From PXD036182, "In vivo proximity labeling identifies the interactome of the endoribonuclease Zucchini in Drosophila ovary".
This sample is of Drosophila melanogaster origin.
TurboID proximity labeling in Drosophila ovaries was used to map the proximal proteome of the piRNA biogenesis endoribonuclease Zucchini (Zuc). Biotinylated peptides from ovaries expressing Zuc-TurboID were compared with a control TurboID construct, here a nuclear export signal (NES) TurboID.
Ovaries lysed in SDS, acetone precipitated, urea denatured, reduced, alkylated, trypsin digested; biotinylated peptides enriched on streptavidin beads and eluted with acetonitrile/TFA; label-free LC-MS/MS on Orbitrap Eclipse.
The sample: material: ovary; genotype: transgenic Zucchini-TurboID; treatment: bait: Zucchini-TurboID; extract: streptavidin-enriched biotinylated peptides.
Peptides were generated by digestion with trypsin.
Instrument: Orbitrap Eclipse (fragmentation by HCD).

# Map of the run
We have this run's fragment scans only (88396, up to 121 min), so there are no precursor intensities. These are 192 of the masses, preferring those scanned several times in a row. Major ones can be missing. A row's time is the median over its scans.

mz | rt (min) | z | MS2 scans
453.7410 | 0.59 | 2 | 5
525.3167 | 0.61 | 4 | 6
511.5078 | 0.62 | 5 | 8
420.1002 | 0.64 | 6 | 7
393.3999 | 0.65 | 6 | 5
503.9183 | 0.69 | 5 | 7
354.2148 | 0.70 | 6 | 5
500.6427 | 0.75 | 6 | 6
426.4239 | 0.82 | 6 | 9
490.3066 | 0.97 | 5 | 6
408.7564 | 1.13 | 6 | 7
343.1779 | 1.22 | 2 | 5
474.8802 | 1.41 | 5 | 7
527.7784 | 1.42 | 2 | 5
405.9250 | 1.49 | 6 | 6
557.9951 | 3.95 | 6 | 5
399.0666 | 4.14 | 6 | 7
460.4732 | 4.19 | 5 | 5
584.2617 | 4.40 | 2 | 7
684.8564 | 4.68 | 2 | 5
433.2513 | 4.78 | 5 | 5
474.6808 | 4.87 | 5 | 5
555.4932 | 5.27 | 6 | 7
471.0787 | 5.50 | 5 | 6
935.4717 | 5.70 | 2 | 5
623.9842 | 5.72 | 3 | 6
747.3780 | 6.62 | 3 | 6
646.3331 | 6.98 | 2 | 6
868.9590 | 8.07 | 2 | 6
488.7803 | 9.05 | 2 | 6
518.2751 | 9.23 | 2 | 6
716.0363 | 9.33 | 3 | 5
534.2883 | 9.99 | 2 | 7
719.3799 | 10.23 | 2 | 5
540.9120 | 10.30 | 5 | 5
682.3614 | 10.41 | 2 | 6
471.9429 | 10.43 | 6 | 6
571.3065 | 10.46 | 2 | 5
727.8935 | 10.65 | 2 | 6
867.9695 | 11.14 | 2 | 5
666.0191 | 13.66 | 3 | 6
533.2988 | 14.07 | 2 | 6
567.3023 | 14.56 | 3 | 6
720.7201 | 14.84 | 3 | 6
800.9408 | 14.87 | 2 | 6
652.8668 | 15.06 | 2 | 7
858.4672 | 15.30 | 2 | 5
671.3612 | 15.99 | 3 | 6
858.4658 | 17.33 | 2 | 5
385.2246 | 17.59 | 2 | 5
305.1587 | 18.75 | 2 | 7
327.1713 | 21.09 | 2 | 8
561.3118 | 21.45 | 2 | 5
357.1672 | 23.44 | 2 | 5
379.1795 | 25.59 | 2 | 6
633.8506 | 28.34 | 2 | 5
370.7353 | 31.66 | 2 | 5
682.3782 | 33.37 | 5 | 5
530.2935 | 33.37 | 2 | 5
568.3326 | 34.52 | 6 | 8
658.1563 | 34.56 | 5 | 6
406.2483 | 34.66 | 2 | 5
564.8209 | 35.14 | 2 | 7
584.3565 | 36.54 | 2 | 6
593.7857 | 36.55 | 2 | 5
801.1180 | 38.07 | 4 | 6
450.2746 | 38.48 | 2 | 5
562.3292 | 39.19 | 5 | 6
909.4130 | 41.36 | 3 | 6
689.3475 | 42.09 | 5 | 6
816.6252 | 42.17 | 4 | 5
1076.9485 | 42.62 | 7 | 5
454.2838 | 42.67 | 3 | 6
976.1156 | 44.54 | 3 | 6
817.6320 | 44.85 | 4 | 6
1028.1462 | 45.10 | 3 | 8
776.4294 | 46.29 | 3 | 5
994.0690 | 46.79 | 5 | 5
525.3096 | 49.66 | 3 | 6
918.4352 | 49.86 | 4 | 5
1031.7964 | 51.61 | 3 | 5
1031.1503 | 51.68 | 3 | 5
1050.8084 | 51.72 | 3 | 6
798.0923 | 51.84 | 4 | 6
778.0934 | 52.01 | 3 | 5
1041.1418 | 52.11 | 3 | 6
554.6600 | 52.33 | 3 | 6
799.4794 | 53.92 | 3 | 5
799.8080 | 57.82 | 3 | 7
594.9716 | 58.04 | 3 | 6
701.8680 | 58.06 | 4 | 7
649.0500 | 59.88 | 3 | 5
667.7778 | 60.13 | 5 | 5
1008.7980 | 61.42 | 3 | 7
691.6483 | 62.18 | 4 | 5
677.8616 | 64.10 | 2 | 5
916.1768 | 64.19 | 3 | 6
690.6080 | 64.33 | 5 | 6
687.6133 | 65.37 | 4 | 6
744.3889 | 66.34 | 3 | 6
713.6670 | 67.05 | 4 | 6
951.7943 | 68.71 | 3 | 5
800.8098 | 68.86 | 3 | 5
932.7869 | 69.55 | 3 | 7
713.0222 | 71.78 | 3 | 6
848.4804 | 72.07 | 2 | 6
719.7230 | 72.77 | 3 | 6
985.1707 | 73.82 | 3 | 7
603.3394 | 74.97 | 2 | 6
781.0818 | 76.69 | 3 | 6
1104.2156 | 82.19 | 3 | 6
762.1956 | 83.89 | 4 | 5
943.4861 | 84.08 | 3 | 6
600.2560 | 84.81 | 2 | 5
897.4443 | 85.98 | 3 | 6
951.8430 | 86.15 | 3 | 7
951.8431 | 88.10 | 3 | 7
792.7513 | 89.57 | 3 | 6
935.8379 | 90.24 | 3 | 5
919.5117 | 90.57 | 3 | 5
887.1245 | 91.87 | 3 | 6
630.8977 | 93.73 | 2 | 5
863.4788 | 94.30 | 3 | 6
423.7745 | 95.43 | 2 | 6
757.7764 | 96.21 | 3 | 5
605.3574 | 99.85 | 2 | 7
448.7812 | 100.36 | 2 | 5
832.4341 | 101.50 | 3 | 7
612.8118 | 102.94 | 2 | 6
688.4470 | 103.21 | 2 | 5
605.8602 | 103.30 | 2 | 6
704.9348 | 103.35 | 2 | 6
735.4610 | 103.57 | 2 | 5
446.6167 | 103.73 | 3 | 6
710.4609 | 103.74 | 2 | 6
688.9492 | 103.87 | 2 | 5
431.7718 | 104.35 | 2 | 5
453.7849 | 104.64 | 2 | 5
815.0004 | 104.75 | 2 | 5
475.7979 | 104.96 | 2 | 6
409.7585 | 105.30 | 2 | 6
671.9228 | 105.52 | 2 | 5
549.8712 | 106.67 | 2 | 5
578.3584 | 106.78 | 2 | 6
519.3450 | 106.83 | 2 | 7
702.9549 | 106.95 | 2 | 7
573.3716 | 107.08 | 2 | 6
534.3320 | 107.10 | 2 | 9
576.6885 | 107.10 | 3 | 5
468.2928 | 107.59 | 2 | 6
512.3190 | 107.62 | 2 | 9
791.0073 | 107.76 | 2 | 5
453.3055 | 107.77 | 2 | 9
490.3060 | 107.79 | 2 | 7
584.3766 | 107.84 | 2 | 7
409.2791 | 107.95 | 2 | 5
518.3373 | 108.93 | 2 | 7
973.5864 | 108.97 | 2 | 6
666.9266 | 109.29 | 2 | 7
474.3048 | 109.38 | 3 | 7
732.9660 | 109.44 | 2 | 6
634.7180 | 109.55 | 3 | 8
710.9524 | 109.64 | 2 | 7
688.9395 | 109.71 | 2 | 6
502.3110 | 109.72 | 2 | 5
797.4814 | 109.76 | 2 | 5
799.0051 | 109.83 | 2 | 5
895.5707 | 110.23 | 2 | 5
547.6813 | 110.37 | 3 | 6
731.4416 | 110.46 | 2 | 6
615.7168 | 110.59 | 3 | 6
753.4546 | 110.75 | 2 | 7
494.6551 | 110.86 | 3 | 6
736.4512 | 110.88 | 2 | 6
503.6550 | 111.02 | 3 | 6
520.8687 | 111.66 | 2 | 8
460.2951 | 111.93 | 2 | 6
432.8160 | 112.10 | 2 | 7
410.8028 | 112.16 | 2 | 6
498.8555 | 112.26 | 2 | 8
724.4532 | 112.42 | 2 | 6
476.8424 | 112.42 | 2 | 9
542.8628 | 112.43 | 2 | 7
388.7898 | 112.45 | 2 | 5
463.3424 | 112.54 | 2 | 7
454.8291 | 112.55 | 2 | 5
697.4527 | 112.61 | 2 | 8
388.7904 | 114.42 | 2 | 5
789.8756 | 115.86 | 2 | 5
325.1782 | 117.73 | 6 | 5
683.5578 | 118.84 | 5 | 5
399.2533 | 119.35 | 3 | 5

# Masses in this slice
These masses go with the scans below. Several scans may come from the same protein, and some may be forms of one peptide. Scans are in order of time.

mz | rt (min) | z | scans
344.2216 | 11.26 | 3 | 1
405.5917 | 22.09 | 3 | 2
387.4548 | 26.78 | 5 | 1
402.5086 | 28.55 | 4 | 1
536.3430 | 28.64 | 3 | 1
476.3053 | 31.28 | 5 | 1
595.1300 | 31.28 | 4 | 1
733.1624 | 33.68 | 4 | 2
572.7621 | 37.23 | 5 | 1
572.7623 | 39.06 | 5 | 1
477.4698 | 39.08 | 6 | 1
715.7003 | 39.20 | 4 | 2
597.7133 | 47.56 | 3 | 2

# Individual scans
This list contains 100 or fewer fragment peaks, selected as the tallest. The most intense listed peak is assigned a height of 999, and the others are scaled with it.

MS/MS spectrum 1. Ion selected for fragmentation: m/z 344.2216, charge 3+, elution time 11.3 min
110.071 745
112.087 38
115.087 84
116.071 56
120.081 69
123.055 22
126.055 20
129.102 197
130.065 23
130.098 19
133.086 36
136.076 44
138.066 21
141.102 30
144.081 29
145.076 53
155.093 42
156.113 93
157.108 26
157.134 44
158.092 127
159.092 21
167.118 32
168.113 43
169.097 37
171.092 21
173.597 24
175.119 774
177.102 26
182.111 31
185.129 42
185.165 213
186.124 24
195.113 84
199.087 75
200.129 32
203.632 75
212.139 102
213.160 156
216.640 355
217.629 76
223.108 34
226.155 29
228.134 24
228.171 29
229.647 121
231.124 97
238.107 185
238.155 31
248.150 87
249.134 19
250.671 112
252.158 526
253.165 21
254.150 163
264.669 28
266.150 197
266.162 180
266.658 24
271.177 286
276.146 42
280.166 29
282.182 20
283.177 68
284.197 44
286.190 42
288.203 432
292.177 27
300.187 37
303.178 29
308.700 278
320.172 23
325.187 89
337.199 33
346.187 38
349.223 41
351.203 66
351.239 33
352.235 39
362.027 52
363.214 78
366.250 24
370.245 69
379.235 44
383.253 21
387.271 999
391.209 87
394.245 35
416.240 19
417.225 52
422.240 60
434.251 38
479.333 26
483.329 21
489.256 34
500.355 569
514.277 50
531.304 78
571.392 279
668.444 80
Peak identities: 110.07 imm(H), 112.09 imm(R-NH3), 141.10 int(PA-CO), 157.11 y1-H2O+, 157.13 int(AI-CO), 158.09 y1-NH3+, 167.12 int(PP-CO), 169.10 int(PA), 173.60 b3-NH3++, 175.12 y1+, 182.11 b3++, 185.13 int(AI), 185.17 int(IV-CO), 195.11 int(PP), 213.16 int(IV), 226.16 int(KP), 248.15 b2-H2O+, 249.13 b2-NH3+, 266.15 int(PPA), 266.16 b2+, 271.18 y2-NH3+, 282.18 int(PAI), 284.20 int(AIV), 288.20 y2+, 346.19 b3-NH3+, 363.21 b3+, 370.25 y3-NH3+, 379.24 int(PPAI), 383.25 y7++, 387.27 y3+, 394.25 int(KPPA), 483.33 y4-NH3+, 500.36 y4+, 514.28 b5-NH3+, 531.30 b5+, 571.39 y5+, 668.44 y6+
Proposed peptides:
#1 HKPPAIVLR (99%)
From: Chorion protein S38 (Cp38, P07183)

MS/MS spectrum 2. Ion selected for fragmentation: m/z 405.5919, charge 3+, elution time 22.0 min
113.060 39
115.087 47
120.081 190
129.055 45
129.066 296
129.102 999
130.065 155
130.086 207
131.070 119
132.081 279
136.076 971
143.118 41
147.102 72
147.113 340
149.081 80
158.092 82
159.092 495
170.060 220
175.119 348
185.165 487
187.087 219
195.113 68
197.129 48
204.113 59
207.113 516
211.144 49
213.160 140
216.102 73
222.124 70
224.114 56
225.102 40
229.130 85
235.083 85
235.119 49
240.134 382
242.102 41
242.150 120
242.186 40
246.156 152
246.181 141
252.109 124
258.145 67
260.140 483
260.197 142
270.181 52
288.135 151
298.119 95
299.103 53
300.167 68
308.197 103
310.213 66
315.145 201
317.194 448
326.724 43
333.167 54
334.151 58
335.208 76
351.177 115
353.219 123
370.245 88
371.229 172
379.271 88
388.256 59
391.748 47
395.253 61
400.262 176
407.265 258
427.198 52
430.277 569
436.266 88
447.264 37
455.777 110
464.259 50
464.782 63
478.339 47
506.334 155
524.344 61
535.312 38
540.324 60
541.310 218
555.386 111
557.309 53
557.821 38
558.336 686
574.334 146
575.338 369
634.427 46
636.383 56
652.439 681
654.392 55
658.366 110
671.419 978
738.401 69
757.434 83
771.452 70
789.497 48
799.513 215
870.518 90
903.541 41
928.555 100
Peak identities: 129.10 y1-H2O+, 130.09 y1-NH3+, 147.11 y1+, 185.17 a2+, 213.16 b2+, 246.18 y2+, 326.72 y6++, 395.25 y7++, 555.39 y5+, 652.44 y6+, 757.43 b7+, 789.50 y7+, 870.52 b8+, 903.54 y8+
Proposed peptides:
#1 VLVNHPPLVVK (90%)
From: Chorion protein S38 (Cp38, P07183)

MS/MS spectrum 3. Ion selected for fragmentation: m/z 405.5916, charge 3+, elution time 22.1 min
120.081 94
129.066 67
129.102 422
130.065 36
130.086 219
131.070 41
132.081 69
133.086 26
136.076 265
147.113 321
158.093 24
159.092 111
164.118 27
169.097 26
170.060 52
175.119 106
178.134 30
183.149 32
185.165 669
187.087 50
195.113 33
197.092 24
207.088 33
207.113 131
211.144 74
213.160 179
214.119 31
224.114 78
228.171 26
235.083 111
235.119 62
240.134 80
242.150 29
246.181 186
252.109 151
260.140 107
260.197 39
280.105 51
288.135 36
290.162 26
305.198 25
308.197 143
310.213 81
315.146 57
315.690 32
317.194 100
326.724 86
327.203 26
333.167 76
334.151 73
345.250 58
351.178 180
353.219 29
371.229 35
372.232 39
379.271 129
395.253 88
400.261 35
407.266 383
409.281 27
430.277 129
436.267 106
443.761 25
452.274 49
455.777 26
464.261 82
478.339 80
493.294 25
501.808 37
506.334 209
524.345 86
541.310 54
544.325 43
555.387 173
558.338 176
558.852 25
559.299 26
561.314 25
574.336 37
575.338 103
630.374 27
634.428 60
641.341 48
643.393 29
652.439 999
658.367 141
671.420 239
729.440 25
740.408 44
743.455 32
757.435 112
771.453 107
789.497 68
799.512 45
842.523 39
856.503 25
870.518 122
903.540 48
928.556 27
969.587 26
Same precursor as scan 2 and at about the same time. The peaks in common include that scan's y1+, y2+, y5+, y6+, y6++, y7+, y7++ and y8+.
Peak identities: 129.10 y1-H2O+, 130.09 y1-NH3+, 147.11 y1+, 185.17 a2+, 213.16 b2+, 228.17 y2-H2O+, 246.18 y2+, 308.20 int(PPL), 310.21 int(PLV), 326.72 y6++, 327.20 int(LVN), 345.25 y3+, 351.18 int(VNH), 395.25 y7++, 407.27 int(PPLV), 409.28 int(PLVV), 443.76 y8-NH3++, 452.27 y8++, 464.26 int(LVNH), 493.29 y9-NH3++, 501.81 y9++, 506.33 int(PPLVV), 555.39 y5+, 652.44 y6+, 729.44 a7+, 740.41 b7-NH3+, 757.44 b7+, 789.50 y7+, 842.52 a8+, 870.52 b8+, 903.54 y8+, 969.59 b9+
Proposed peptides:
#1 VLVNHPPLVVK (99%)
From: Chorion protein S38 (Cp38, P07183)

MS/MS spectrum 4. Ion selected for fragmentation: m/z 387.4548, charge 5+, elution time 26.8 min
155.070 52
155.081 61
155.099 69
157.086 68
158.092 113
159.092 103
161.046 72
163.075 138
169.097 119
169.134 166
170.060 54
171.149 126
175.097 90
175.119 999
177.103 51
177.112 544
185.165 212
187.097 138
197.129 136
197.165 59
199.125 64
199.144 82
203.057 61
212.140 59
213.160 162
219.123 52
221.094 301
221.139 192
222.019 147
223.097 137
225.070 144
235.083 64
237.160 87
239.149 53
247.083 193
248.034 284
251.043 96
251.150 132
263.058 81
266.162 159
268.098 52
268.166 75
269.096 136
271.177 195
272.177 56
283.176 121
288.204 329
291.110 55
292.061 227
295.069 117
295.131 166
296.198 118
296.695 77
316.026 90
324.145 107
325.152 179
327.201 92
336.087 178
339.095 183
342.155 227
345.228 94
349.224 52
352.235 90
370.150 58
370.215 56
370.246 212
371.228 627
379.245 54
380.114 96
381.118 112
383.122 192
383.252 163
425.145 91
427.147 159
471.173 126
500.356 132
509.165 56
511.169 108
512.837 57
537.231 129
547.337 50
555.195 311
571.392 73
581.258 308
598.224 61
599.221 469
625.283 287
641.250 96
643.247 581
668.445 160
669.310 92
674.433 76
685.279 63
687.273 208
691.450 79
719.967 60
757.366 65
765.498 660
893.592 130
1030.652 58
Against scan 1, this peptide measures about 902.59 Da heavier. Recurring here: scan 1's y1+, y2+, y4+, y5+, y6+ and y7++.
Peak identities: 158.09 y1-NH3+, 171.15 a2+, 175.12 y1+, 199.14 b2+, 268.17 int(APV), 271.18 y2-NH3+, 288.20 y2+, 296.20 int(PVV), 296.70 b6++, 370.25 y3-NH3+, 379.25 int(LHK), 383.25 y7++, 500.36 y4+, 571.39 y5+, 668.45 y6+, 674.43 int(PVVLHK), 691.45 b7+, 719.97 y13++, 765.50 y7+, 893.59 y8+, 1030.65 y9+
Proposed peptides:
#1 VVKPAPVVLHKPPAIVLR (99%)
From: Chorion protein S38 (Cp38, P07183)

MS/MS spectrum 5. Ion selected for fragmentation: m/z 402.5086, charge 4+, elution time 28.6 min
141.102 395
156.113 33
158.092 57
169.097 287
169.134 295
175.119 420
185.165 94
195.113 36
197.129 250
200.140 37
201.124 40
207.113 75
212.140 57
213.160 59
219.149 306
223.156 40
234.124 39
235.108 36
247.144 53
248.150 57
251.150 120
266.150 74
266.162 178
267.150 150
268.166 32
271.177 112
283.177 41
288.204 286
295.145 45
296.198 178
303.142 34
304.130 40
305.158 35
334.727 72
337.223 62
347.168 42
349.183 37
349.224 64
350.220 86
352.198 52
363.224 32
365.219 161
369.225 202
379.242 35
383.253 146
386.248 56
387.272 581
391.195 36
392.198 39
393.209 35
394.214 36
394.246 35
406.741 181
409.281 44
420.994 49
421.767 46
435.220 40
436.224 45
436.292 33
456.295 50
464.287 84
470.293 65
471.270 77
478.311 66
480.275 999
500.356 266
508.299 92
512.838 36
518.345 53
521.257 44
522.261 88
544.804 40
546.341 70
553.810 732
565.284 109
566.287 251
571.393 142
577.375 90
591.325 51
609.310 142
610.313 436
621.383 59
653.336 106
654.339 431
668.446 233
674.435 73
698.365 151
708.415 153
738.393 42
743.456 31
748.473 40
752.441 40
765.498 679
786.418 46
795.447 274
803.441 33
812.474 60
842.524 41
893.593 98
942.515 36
Compared with scan 4, this peptide measures about 326.23 Da lighter. The peaks in common include scan 4's y1+, y2+, y4+, y5+, y6+, y7+, y7++ and y8+. Moved by the same mass: scan 4's b7+ to 365.22 (b4+ here).
Peak identities: 141.10 a2+, 158.09 y1-NH3+, 169.10 b2+, 175.12 y1+, 266.15 b3+, 268.17 int(APV), 271.18 y2-NH3+, 288.20 y2+, 296.20 int(PVV), 334.73 y6++, 337.22 a4+, 350.22 int(VLH), 365.22 b4+, 383.25 y7++, 387.27 y3+, 394.25 int(KPPA), 409.28 int(PVVL), 421.77 b8++, 436.29 a5+, 464.29 b5+, 470.29 b9++, 478.31 b14+++, 500.36 y4+, 546.34 int(PVVLH), 571.39 y5+, 577.38 b6+, 668.45 y6+, 674.44 int(PVVLHK), 748.47 y7-NH3+, 765.50 y7+, 842.52 b8+, 893.59 y8+
Proposed peptides:
#1 PAPVVLHKPPAIVLR (99%)
From: Chorion protein S38 (Cp38, P07183)

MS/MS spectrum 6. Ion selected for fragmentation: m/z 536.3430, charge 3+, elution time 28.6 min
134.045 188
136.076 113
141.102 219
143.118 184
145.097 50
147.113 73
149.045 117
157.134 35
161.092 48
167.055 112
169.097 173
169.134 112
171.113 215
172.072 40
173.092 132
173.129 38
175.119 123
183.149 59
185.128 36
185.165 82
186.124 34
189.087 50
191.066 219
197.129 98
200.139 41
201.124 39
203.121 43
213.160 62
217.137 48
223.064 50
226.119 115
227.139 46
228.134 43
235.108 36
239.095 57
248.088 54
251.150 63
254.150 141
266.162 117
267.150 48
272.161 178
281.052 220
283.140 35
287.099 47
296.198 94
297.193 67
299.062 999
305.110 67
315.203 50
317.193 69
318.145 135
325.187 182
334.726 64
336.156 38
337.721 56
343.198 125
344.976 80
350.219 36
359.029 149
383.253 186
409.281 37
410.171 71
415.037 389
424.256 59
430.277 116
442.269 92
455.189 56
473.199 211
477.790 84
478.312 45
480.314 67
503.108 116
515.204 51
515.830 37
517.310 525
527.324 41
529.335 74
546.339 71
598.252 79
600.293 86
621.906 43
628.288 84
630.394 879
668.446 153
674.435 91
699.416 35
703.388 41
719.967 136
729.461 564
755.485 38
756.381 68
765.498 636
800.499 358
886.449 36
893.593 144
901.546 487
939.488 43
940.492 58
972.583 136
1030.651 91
Same neutral mass as scan 5, at another charge and at about the same time. The peaks in common include scan 5's b2+, y1+, y6+, y6++, y7+, y7++ and y8+.
Peak identities: 141.10 a2+, 169.10 b2+, 175.12 y1+, 334.73 y6++, 383.25 y7++, 480.31 y13+++, 515.83 y9++, 621.91 y11++, 668.45 y6+, 719.97 y13++, 755.49 y14++, 765.50 y7+, 893.59 y8+, 1030.65 y9+
Proposed peptides:
#1 PAPVVLHKPPAIVLR (99%)
From: Chorion protein S38 (Cp38, P07183)

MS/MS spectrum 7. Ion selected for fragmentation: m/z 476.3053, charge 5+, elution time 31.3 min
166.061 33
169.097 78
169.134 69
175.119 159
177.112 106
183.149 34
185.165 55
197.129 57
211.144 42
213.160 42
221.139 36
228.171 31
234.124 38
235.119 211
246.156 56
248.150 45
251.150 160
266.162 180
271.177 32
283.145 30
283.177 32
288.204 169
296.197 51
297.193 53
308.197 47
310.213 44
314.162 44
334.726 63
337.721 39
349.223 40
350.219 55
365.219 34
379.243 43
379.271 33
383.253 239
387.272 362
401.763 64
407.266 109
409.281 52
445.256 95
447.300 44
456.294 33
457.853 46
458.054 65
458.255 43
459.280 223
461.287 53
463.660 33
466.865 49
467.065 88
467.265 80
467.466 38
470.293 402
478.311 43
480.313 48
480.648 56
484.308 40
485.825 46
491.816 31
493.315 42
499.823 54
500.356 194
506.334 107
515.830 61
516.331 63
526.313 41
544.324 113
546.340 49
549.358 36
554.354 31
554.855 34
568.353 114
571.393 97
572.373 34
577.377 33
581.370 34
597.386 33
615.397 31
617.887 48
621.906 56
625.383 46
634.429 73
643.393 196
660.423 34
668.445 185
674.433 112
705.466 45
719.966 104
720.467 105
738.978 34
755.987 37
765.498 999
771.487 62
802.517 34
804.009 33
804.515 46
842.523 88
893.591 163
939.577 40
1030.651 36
Against scan 4, the neutral mass is about 444.25 Da heavier. Recurring here: scan 4's y4+, y5+, y6+, y7+, y7++, y8+, y9+ and y13++. Moved by the same mass: scan 4's b2+ to 643.39 (b6+ here).
Peak identities: 169.10 int(PA), 169.13 int(PV-CO), 175.12 y1+, 183.15 int(PL-CO), 185.17 int(LV-CO), 197.13 int(PV), 211.14 int(PL), 213.16 int(LV), 228.17 int(VK), 235.12 b2+, 251.15 int(LH), 266.16 int(HK), 271.18 y2-NH3+, 288.20 y2+, 296.20 int(PVV), 297.19 int(KPA), 308.20 int(PPL), 310.21 int(PLV), 314.16 b3-H2O+, 334.73 y6++, 350.22 int(VLH), 365.22 int(PAPV), 379.24 int(LHK), 383.25 y7++, 387.27 y3+, 407.27 int(PPLV), 409.28 int(PLVV), 445.26 b4+, 447.30 y8++, 461.29 b9-H2O++, 470.29 b9++, 478.31 int(VLHK), 480.31 y13+++, 480.65 y13+++ isotope, 500.36 y4+, 506.33 int(PPLVV), 515.83 y9++, 516.33 a5+, 526.31 b5-H2O+, 544.32 b5+, 546.34 int(PVVLH), 568.35 b11++, 571.39 y5+, 572.37 y10++, 615.40 a6+, 617.89 b12++, 621.91 y11++, 625.38 b6-H2O+, 634.43 int(PPLVVK), 643.39 b6+, 668.45 y6+, 674.43 b13++, 719.97 y13++, 720.47 y13++ isotope, 765.50 y7+, 771.49 b7+, 804.01 y15++, 804.52 y15++ isotope, 893.59 y8+, 939.58 b9+, 1030.65 y9+
Proposed peptides:
#1 HPPLVVKPAPVVLHKPPAIVLR (99%)
From: Chorion protein S38 (Cp38, P07183)

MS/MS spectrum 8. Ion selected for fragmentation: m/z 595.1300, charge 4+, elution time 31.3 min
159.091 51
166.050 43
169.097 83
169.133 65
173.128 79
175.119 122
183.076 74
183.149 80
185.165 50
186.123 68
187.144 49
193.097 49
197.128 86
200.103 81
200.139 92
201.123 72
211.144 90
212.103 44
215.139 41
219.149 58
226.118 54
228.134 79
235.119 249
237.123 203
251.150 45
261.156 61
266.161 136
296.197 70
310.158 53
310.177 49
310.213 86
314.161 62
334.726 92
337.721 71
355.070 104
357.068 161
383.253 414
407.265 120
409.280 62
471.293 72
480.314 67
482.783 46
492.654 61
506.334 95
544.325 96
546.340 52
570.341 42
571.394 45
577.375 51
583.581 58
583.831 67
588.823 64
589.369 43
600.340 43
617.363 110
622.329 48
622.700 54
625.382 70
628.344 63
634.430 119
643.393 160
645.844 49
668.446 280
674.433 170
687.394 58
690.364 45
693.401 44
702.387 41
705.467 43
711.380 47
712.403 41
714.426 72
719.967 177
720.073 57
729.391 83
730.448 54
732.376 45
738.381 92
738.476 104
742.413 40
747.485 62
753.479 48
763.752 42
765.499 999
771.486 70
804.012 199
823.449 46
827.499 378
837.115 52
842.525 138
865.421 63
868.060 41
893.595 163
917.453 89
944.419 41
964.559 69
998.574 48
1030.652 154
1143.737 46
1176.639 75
The same neutral mass as scan 7, at another charge and at about the same time. Recurring here: that scan's y6++, y7+, y7++, y8+, y9+, y13++, y13+++ and y15++.
Peak identities: 169.10 int(PA), 169.13 int(PV-CO), 175.12 y1+, 183.15 int(PL-CO), 197.13 int(PV), 211.14 int(PL), 235.12 b2+, 251.15 int(LH), 266.16 int(HK), 296.20 int(PVV), 310.21 int(PLV), 314.16 b3-H2O+, 334.73 y6++, 383.25 y7++, 407.27 int(PPLV), 409.28 int(PLVV), 480.31 y13+++, 506.33 int(PPLVV), 544.33 b5+, 546.34 int(PVVLH), 571.39 y5+, 577.38 int(PAPVVL), 625.38 b6-H2O+, 634.43 int(PPLVVK), 643.39 b6+, 668.45 y6+, 674.43 b13++, 719.97 y13++, 747.49 y21+++, 753.48 b7-H2O+, 765.50 y7+, 771.49 b7+, 804.01 y15++, 868.06 y16++, 893.60 y8+, 1030.65 y9+, 1143.74 y10+
Proposed peptides:
#1 HPPLVVKPAPVVLHKPPAIVLR (99%)
From: Chorion protein S38 (Cp38, P07183)

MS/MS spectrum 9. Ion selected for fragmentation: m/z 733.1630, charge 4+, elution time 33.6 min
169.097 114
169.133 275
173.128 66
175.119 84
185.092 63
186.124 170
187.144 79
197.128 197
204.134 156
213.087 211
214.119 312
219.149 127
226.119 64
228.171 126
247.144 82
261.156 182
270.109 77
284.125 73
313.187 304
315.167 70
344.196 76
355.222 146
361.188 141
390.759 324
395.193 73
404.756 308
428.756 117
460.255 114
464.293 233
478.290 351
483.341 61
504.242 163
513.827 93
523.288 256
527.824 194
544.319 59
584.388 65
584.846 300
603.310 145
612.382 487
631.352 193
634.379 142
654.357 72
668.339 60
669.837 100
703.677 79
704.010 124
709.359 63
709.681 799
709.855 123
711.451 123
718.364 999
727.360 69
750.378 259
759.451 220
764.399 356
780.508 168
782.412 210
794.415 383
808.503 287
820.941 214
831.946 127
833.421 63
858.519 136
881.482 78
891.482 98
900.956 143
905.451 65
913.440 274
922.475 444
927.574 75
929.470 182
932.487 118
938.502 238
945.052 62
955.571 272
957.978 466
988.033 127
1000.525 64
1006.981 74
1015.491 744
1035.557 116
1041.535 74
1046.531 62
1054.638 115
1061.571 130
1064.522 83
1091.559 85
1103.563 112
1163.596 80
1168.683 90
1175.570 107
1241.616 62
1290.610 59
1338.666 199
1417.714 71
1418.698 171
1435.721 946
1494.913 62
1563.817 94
Peak identities: 169.10 int(PA), 169.13 int(PV-CO), 186.12 int(VN-CO), 197.13 int(PV), 214.12 int(VN), 219.15 int(VF-CO), 228.17 int(VK), 247.14 int(VF), 261.16 y2+, 313.19 int(VNV), 344.20 int(PVF), 355.22 b6++, 361.19 int(FVN), 395.19 int(PPAE), 404.76 b7++, 460.26 int(VFVN), 478.29 b8++, 483.34 b4+, 504.24 y4+, 523.29 int(PPAEK), 527.82 b9++, 584.39 a5+, 584.85 b10++, 603.31 y5+, 612.38 b5+, 634.38 b11++, 669.84 y11++, 709.36 y12-H2O++, 709.86 y12-NH3++, 718.36 y12++, 750.38 y6+, 780.51 a7+, 782.41 y13++, 808.50 b7+, 831.95 y14++, 881.48 y15++, 913.44 y7+, 927.57 a8+, 938.50 y16++, 945.05 b17++, 955.57 b8+, 988.03 y17++, 1041.54 y8+, 1054.64 b9+, 1061.57 y18++, 1168.68 b10+, 1241.62 y10+, 1338.67 y11+, 1417.71 y12-H2O+, 1418.70 y12-NH3+, 1435.72 y12+, 1494.91 b13+, 1563.82 y13+
Proposed peptides:
#1 RVKVEPVFVNVVKPPAEKYFVNENK (99%)
From: Chorion protein S38 (Cp38, P07183)

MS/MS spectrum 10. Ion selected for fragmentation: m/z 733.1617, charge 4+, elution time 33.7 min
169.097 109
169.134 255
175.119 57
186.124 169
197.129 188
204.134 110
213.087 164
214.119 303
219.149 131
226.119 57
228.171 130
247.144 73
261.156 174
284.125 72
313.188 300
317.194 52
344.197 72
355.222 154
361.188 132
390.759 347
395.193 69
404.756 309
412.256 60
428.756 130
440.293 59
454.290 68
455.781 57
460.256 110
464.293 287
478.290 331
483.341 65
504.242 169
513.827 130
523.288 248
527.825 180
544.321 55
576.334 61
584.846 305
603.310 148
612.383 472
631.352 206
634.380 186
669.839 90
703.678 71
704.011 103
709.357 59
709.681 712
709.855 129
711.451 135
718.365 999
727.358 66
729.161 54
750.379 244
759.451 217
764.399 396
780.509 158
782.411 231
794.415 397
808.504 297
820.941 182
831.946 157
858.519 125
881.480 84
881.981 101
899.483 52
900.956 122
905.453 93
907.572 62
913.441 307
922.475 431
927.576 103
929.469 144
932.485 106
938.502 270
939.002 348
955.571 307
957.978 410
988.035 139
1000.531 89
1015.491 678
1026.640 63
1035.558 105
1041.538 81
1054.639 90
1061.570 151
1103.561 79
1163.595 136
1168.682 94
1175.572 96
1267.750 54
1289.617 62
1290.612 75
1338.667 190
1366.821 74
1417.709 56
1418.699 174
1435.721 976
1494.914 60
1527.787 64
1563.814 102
The same precursor as scan 9 and at about the same time. Shared peaks include scan 9's y12++, y13+, y13++, y14++, y15++, y16++, y17++ and y18++.
Peak identities: 169.10 int(PA), 169.13 int(PV-CO), 186.12 int(VN-CO), 197.13 int(PV), 214.12 int(VN), 219.15 int(VF-CO), 228.17 int(VK), 247.14 int(VF), 261.16 y2+, 313.19 int(VNV), 344.20 int(PVF), 355.22 b6++, 361.19 int(FVN), 395.19 int(PPAE), 404.76 b7++, 412.26 int(VNVV), 460.26 int(VFVN), 478.29 b8++, 483.34 b4+, 504.24 y4+, 523.29 int(PPAEK), 527.83 b9++, 576.33 b10-NH3++, 584.85 b10++, 603.31 y5+, 612.38 b5+, 634.38 b11++, 669.84 y11++, 709.36 y12-H2O++, 709.86 y12-NH3++, 718.37 y12++, 750.38 y6+, 780.51 a7+, 782.41 y13++, 808.50 b7+, 831.95 y14++, 881.48 y15++, 881.98 y15++ isotope, 913.44 y7+, 927.58 a8+, 938.50 y16++, 939.00 y16++ isotope, 955.57 b8+, 988.04 y17++, 1026.64 a9+, 1041.54 y8+, 1054.64 b9+, 1061.57 y18++, 1168.68 b10+, 1267.75 b11+, 1338.67 y11+, 1366.82 b12+, 1417.71 y12-H2O+, 1418.70 y12-NH3+, 1435.72 y12+, 1494.91 b13+, 1563.81 y13+
Proposed peptides:
#1 RVKVEPVFVNVVKPPAEKYFVNENK (99%)
From: Chorion protein S38 (Cp38, P07183)

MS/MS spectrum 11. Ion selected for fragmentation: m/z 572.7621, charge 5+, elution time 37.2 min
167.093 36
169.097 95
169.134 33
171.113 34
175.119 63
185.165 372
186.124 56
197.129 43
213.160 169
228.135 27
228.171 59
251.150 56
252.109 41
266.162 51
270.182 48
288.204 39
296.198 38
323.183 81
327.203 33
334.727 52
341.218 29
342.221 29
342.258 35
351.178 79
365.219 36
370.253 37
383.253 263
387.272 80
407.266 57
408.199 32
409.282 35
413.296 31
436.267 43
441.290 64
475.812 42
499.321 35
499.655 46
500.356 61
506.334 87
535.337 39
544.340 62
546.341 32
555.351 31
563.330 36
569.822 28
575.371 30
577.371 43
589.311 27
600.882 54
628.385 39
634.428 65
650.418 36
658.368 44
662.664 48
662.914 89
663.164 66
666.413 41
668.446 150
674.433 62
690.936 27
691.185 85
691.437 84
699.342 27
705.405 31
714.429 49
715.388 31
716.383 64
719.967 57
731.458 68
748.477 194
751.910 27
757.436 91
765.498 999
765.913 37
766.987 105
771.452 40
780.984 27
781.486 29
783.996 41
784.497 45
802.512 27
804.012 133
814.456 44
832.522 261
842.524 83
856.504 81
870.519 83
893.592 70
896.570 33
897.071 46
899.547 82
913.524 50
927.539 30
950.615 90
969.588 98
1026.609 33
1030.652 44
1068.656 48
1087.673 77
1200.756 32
Compared with scan 8, the neutral mass is about 482.28 Da heavier. The peaks in common include scan 8's y1+, y6+, y6++, y7+ and y7++.
Peak identities: 169.10 int(PA), 169.13 int(PV-CO), 175.12 y1+, 185.17 a2+, 197.13 int(PV), 213.16 b2+, 228.17 int(VK), 251.15 int(LH), 252.11 int(NH), 288.20 y2+, 296.20 int(PVV), 323.18 int(HK[+57.0215]), 327.20 int(LVN), 334.73 y6++, 351.18 int(VNH), 365.22 int(PAPV), 383.25 y7++, 387.27 y3+, 407.27 int(PPLV), 409.28 int(PLVV), 436.27 int(LHK[+57.0215]), 475.81 y8++, 499.32 y13+++, 499.66 y13+++ isotope, 500.36 y4+, 506.33 int(PPLVV), 535.34 a5+, 544.34 y9++, 546.34 int(PVVLH), 555.35 y15+++, 563.33 b5+, 577.37 int(PAPVVL), 600.88 y10++, 634.43 int(PPLVVK), 650.42 y11++, 668.45 y6+, 691.44 y12-NH3++, 731.46 b14++, 748.48 y13++, 757.44 b7+, 765.50 y7+, 780.98 b15++, 781.49 b15++ isotope, 784.00 y14++, 784.50 y14++ isotope, 832.52 y15++, 842.52 a8+, 870.52 b8+, 896.57 y16++, 897.07 y16++ isotope, 950.62 y8+, 969.59 b9+, 1068.66 b10+, 1087.67 y9+, 1200.76 y10+
Proposed peptides:
#1 VLVNHPPLVVKPAPVVLHK[+57.0215]PPAIVLR (75%)
#2 VLVNHPPLVVKPAPVVLH[+57.0215]KPPAIVLR (15%)
From: Chorion protein S38 (Cp38, P07183)

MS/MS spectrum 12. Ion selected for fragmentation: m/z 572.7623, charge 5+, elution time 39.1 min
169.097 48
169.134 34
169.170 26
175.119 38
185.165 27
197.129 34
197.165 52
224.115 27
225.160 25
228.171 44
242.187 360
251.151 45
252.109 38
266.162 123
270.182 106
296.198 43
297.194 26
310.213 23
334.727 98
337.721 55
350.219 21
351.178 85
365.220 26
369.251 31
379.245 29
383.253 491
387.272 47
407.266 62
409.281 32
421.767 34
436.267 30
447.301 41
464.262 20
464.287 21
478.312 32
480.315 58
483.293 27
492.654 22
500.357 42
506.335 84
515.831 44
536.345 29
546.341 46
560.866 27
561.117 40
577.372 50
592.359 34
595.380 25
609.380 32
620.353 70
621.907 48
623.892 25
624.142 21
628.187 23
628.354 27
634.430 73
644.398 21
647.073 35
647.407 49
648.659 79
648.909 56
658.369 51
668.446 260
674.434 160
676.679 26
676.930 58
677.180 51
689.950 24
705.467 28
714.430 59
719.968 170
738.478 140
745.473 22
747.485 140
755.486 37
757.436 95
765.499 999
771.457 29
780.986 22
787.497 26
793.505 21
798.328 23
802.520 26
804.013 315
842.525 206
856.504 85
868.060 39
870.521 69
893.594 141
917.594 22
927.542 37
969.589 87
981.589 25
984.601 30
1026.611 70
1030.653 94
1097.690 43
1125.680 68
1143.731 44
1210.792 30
Relative to scan 8, this peptide measures about 482.28 Da heavier. Recurring here: scan 8's y8+, y9+, y10+, y13++, y13+++, y15++, y16++ and y21+++. Moved by the same mass: that scan's b5+ to 1026.61 (b9+ here), b6+ to 1125.68 (b10+ here).
Peak identities: 169.10 int(PA), 169.13 int(PV-CO), 175.12 y1+, 197.13 int(PV), 224.12 int(NH-CO), 228.17 int(VK), 242.19 a2+, 251.15 int(LH), 252.11 int(NH), 266.16 int(HK), 270.18 b2+, 296.20 int(PVV), 297.19 int(KPA), 310.21 int(PLV), 334.73 y6++, 350.22 int(VLH), 351.18 int(VNH), 365.22 int(PAPV), 369.25 b3+, 379.25 int(LHK), 383.25 y7++, 387.27 y3+, 407.27 int(PPLV), 409.28 int(PLVV), 447.30 y8++, 464.26 int(LVNH), 464.29 int(PAPVV), 478.31 int(VLHK), 480.32 y13+++, 483.29 b4+, 500.36 y4+, 506.34 int(PPLVV), 515.83 y9++, 536.35 y15+++, 546.34 int(PVVLH), 577.37 int(PAPVVL), 592.36 a5+, 620.35 b5+, 621.91 y11++, 634.43 int(PPLVVK), 668.45 y6+, 674.43 int(PVVLHK), 719.97 y13++, 747.49 y21+++, 755.49 y14++, 765.50 y7+, 804.01 y15++, 868.06 y16++, 893.59 y8+, 917.59 y17++, 927.54 b8+, 1026.61 b9+, 1030.65 y9+, 1097.69 a10+, 1125.68 b10+, 1143.73 y10+
Proposed peptides:
#1 [+57.0215]-VLVNHPPLVVKPAPVVLHKPPAIVLR (70%)
From: Chorion protein S38 (Cp38, P07183), if the peptide is right

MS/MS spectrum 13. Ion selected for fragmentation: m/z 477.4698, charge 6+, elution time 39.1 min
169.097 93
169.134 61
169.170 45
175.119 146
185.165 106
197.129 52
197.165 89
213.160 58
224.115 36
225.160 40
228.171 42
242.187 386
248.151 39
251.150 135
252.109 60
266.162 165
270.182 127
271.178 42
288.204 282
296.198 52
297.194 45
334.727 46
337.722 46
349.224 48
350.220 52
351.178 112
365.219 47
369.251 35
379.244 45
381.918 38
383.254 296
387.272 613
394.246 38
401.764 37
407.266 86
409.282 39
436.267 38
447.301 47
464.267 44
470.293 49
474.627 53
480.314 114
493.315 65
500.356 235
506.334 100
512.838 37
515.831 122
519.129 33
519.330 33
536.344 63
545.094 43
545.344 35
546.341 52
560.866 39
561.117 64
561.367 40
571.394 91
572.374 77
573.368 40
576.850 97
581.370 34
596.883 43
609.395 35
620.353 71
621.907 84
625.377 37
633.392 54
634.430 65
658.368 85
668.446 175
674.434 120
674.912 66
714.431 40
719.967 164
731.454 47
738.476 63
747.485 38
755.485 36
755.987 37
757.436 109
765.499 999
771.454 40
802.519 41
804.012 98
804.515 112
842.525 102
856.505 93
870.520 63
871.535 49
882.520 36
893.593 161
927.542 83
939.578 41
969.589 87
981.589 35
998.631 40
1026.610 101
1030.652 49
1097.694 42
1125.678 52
Relative to scan 8, this peptide measures about 482.28 Da heavier. Recurring here: that scan's y7+, y7++, y8+, y9+, y13++, y13+++, y15++ and y21+++. Moved by the same mass: that scan's b5+ to 1026.61 (b9+ here), b6+ to 1125.68 (b10+ here).
Peak identities: 169.10 int(PA), 169.13 int(PV-CO), 175.12 y1+, 185.17 int(LV-CO), 197.13 int(PV), 213.16 int(LV), 224.12 int(NH-CO), 228.17 int(VK), 242.19 a2+, 251.15 int(LH), 252.11 int(NH), 266.16 int(HK), 270.18 b2+, 271.18 y2-NH3+, 288.20 y2+, 296.20 int(PVV), 297.19 int(KPA), 334.73 y6++, 350.22 int(VLH), 351.18 int(VNH), 365.22 int(PAPV), 369.25 b3+, 379.24 int(LHK), 381.92 y10+++, 383.25 y7++, 387.27 y3+, 394.25 int(KPAP), 407.27 int(PPLV), 409.28 int(PLVV), 447.30 y8++, 474.63 b13+++, 480.31 y13+++, 500.36 y4+, 506.33 int(PPLVV), 515.83 y9++, 536.34 y15+++, 546.34 int(PVVLH), 571.39 y5+, 572.37 y10++, 620.35 b5+, 621.91 y11++, 634.43 int(PPLVVK), 668.45 y6+, 674.43 int(PVVLHK), 719.97 y13++, 731.45 b20+++, 747.49 y21+++, 755.49 y14++, 755.99 y14++ isotope, 765.50 y7+, 804.01 y15++, 804.52 y15++ isotope, 893.59 y8+, 927.54 b8+, 1026.61 b9+, 1030.65 y9+, 1125.68 b10+
Proposed peptides:
#1 [+57.0215]-VLVNHPPLVVKPAPVVLHKPPAIVLR (70%)
From: Chorion protein S38 (Cp38, P07183), if the peptide is right

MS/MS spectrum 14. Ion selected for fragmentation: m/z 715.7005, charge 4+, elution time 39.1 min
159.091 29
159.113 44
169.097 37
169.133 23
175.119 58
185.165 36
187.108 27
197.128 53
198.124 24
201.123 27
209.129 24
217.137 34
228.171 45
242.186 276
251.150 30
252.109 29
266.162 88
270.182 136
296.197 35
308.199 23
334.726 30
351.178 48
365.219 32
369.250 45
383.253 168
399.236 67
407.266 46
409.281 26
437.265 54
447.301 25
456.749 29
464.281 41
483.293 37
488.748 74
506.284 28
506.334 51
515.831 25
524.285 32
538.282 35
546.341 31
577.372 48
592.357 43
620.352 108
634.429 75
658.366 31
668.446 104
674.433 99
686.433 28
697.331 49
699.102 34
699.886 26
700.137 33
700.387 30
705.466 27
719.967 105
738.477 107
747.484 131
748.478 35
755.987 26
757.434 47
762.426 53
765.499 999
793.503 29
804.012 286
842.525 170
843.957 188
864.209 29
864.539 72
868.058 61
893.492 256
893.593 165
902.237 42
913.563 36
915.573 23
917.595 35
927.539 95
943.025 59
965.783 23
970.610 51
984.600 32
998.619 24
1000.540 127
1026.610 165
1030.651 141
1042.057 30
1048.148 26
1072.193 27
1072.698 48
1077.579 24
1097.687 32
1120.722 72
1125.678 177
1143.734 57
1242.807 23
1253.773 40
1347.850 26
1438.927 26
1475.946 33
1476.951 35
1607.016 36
Against scan 8, this peptide measures about 482.28 Da heavier. The peaks in common include that scan's y7++, y8+, y9+, y10+, y13++, y15++, y16++ and y21+++. Shifted by that mass, divided by the ion's charge: that scan's b5+ to 1026.61 (b9+ here), b6+ to 1125.68 (b10+ here), b7+ to 1253.77 (b11+ here), b13++ to 915.57 (b17++ here).
Peak identities: 169.10 int(PA), 169.13 int(PV-CO), 175.12 y1+, 197.13 int(PV), 228.17 int(VK), 242.19 a2+, 251.15 int(LH), 252.11 int(NH), 266.16 int(HK), 270.18 b2+, 296.20 int(PVV), 308.20 int(PPL), 334.73 y6++, 351.18 int(VNH), 365.22 int(PAPV), 369.25 b3+, 383.25 y7++, 407.27 int(PPLV), 409.28 int(PLVV), 447.30 y8++, 483.29 b4+, 506.33 int(PPLVV), 515.83 y9++, 546.34 int(PVVLH), 577.37 int(PAPVVL), 592.36 a5+, 620.35 b5+, 634.43 int(PPLVVK), 668.45 y6+, 674.43 int(PVVLHK), 699.10 b19+++, 719.97 y13++, 747.48 y21+++, 748.48 y7-NH3+, 765.50 y7+, 804.01 y15++, 864.21 y24+++, 864.54 y24+++ isotope, 868.06 y16++, 893.59 y8+, 915.57 b17++, 917.60 y17++, 927.54 b8+, 998.62 a9+, 1026.61 b9+, 1030.65 y9+, 1048.15 b19++, 1072.19 y20++, 1072.70 y20++ isotope, 1097.69 a10+, 1120.72 y21++, 1125.68 b10+, 1143.73 y10+, 1242.81 y11+, 1253.77 b11+, 1438.93 y13+, 1607.02 y15+
Proposed peptides:
#1 [+57.0215]-VLVNHPPLVVKPAPVVLHKPPAIVLR (60%)
From: Chorion protein S38 (Cp38, P07183), if the peptide is right

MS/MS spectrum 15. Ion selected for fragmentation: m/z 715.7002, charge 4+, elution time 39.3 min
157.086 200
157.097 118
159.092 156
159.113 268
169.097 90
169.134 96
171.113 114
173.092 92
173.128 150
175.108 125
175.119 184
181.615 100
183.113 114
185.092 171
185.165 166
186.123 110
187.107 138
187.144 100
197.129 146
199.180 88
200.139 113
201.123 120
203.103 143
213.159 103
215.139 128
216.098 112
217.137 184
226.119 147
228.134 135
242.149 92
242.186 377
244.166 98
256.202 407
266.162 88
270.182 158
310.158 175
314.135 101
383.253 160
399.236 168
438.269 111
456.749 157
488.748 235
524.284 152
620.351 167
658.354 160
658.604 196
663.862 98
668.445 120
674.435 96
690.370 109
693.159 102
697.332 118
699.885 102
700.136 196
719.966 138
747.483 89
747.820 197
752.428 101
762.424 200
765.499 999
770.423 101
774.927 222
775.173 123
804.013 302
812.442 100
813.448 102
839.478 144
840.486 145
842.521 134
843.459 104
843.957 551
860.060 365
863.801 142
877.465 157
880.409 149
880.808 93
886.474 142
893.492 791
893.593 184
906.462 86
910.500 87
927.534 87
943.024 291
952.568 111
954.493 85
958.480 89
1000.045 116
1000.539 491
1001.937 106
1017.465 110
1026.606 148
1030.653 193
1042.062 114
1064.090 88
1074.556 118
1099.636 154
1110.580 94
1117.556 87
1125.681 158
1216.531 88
Against scan 8, this peptide measures about 482.28 Da heavier. The peaks in common include that scan's y6+, y7+, y7++, y8+, y9+, y13++, y15++ and y21+++. Shifted by that mass: scan 8's b5+ to 1026.61 (b9+ here), b6+ to 1125.68 (b10+ here).
Peak identities: 157.10 b1+, 175.12 y1+, 242.19 a2+, 270.18 b2+, 383.25 y7++, 620.35 b5+, 668.45 y6+, 674.44 int(PVVLHK), 719.97 y13++, 747.48 y21+++, 747.82 y21+++ isotope, 765.50 y7+, 804.01 y15++, 893.59 y8+, 927.53 b8+, 1026.61 b9+, 1030.65 y9+, 1125.68 b10+
Proposed peptides:
#1 [+57.0215]-VLVNHPPLVVKPAPVVLHKPPAIVLR (65%)
#2 VLVNH[+57.0215]PPLVVKPAPVVLHKPPAIVLR (15%)
From: Chorion protein S38 (Cp38, P07183), if the peptide is right

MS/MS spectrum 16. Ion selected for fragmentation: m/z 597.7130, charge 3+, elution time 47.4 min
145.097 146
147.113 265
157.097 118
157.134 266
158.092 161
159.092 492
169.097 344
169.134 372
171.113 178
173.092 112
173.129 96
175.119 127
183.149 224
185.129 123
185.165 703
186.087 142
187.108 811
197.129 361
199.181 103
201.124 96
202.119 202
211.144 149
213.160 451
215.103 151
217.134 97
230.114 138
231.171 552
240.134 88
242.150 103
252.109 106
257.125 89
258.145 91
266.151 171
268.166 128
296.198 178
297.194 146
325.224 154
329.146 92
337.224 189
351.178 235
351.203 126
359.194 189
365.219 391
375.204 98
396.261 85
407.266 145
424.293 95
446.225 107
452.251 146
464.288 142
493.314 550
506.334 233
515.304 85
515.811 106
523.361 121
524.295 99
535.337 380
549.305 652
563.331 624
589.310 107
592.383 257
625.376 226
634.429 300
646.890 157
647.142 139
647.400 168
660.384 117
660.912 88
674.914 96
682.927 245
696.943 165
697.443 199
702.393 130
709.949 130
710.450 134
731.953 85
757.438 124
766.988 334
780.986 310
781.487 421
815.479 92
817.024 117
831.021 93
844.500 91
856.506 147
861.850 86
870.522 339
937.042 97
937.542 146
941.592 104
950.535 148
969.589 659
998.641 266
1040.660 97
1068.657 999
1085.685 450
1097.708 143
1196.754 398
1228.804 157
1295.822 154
Compared with scan 2, this peptide measures about 576.36 Da heavier. Recurring here: that scan's b2+, b7+ and b8+. Moved by the same mass: that scan's y6+ to 1228.80 (y12+ here).
Peak identities: 185.17 a2+, 213.16 b2+, 231.17 y2+, 266.15 int(PAP), 268.17 int(APV), 296.20 int(PVV), 297.19 int(KPA), 325.22 int(VKP), 351.18 int(VNH), 365.22 int(PAPV), 396.26 int(VKPA), 407.27 int(PPLV), 424.29 int(VVKP), 464.29 int(PAPVV), 506.33 int(PPLVV), 535.34 a5+, 563.33 b5+, 634.43 int(PPLVVK), 647.40 b12++, 660.38 b6+, 682.93 b13++, 757.44 b7+, 780.99 b15++, 781.49 b15++ isotope, 870.52 b8+, 941.59 a9+, 969.59 b9+, 1040.66 a10+, 1068.66 b10+, 1196.75 b11+, 1228.80 y12+
Proposed peptides:
#1 VLVNHPPLVVKPAPVVL (99%)
From: Chorion protein S38 (Cp38, P07183)

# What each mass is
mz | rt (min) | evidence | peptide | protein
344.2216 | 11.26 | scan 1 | HKPPAIVLR | Cp38
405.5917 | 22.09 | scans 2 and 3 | VLVNHPPLVVK | Cp38
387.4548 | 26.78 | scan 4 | VVKPAPVVLHKPPAIVLR | Cp38
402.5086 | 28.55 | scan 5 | PAPVVLHKPPAIVLR | Cp38
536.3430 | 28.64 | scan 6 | PAPVVLHKPPAIVLR | Cp38
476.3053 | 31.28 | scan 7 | HPPLVVKPAPVVLHKPPAIVLR | Cp38
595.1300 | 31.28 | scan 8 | HPPLVVKPAPVVLHKPPAIVLR | Cp38
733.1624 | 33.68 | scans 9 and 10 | RVKVEPVFVNVVKPPAEKYFVNENK | Cp38
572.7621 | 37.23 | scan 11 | VLVNHPPLVVKPAPVVLHK[+57.0215]PPAIVLR (site uncertain) | Cp38
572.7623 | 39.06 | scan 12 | [+57.0215]-VLVNHPPLVVKPAPVVLHKPPAIVLR (uncertain) | Cp38, if the peptide is right
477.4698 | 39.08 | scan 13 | [+57.0215]-VLVNHPPLVVKPAPVVLHKPPAIVLR (uncertain) | Cp38, if the peptide is right
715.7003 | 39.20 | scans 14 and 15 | [+57.0215]-VLVNHPPLVVKPAPVVLHKPPAIVLR (uncertain) | Cp38, if the peptide is right
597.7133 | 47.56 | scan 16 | VLVNHPPLVVKPAPVVL | Cp38

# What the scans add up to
- Scans 1, 2, 3, 4, 5, 6, 7, 8, 9, 10, 11 and 16: 8 peptides of Chorion protein S38 (Cp38, P07183). These scans cover residues 136-161 and 171-195 of its 306 residues. Scans 12, 13, 14 and 15 may belong here too.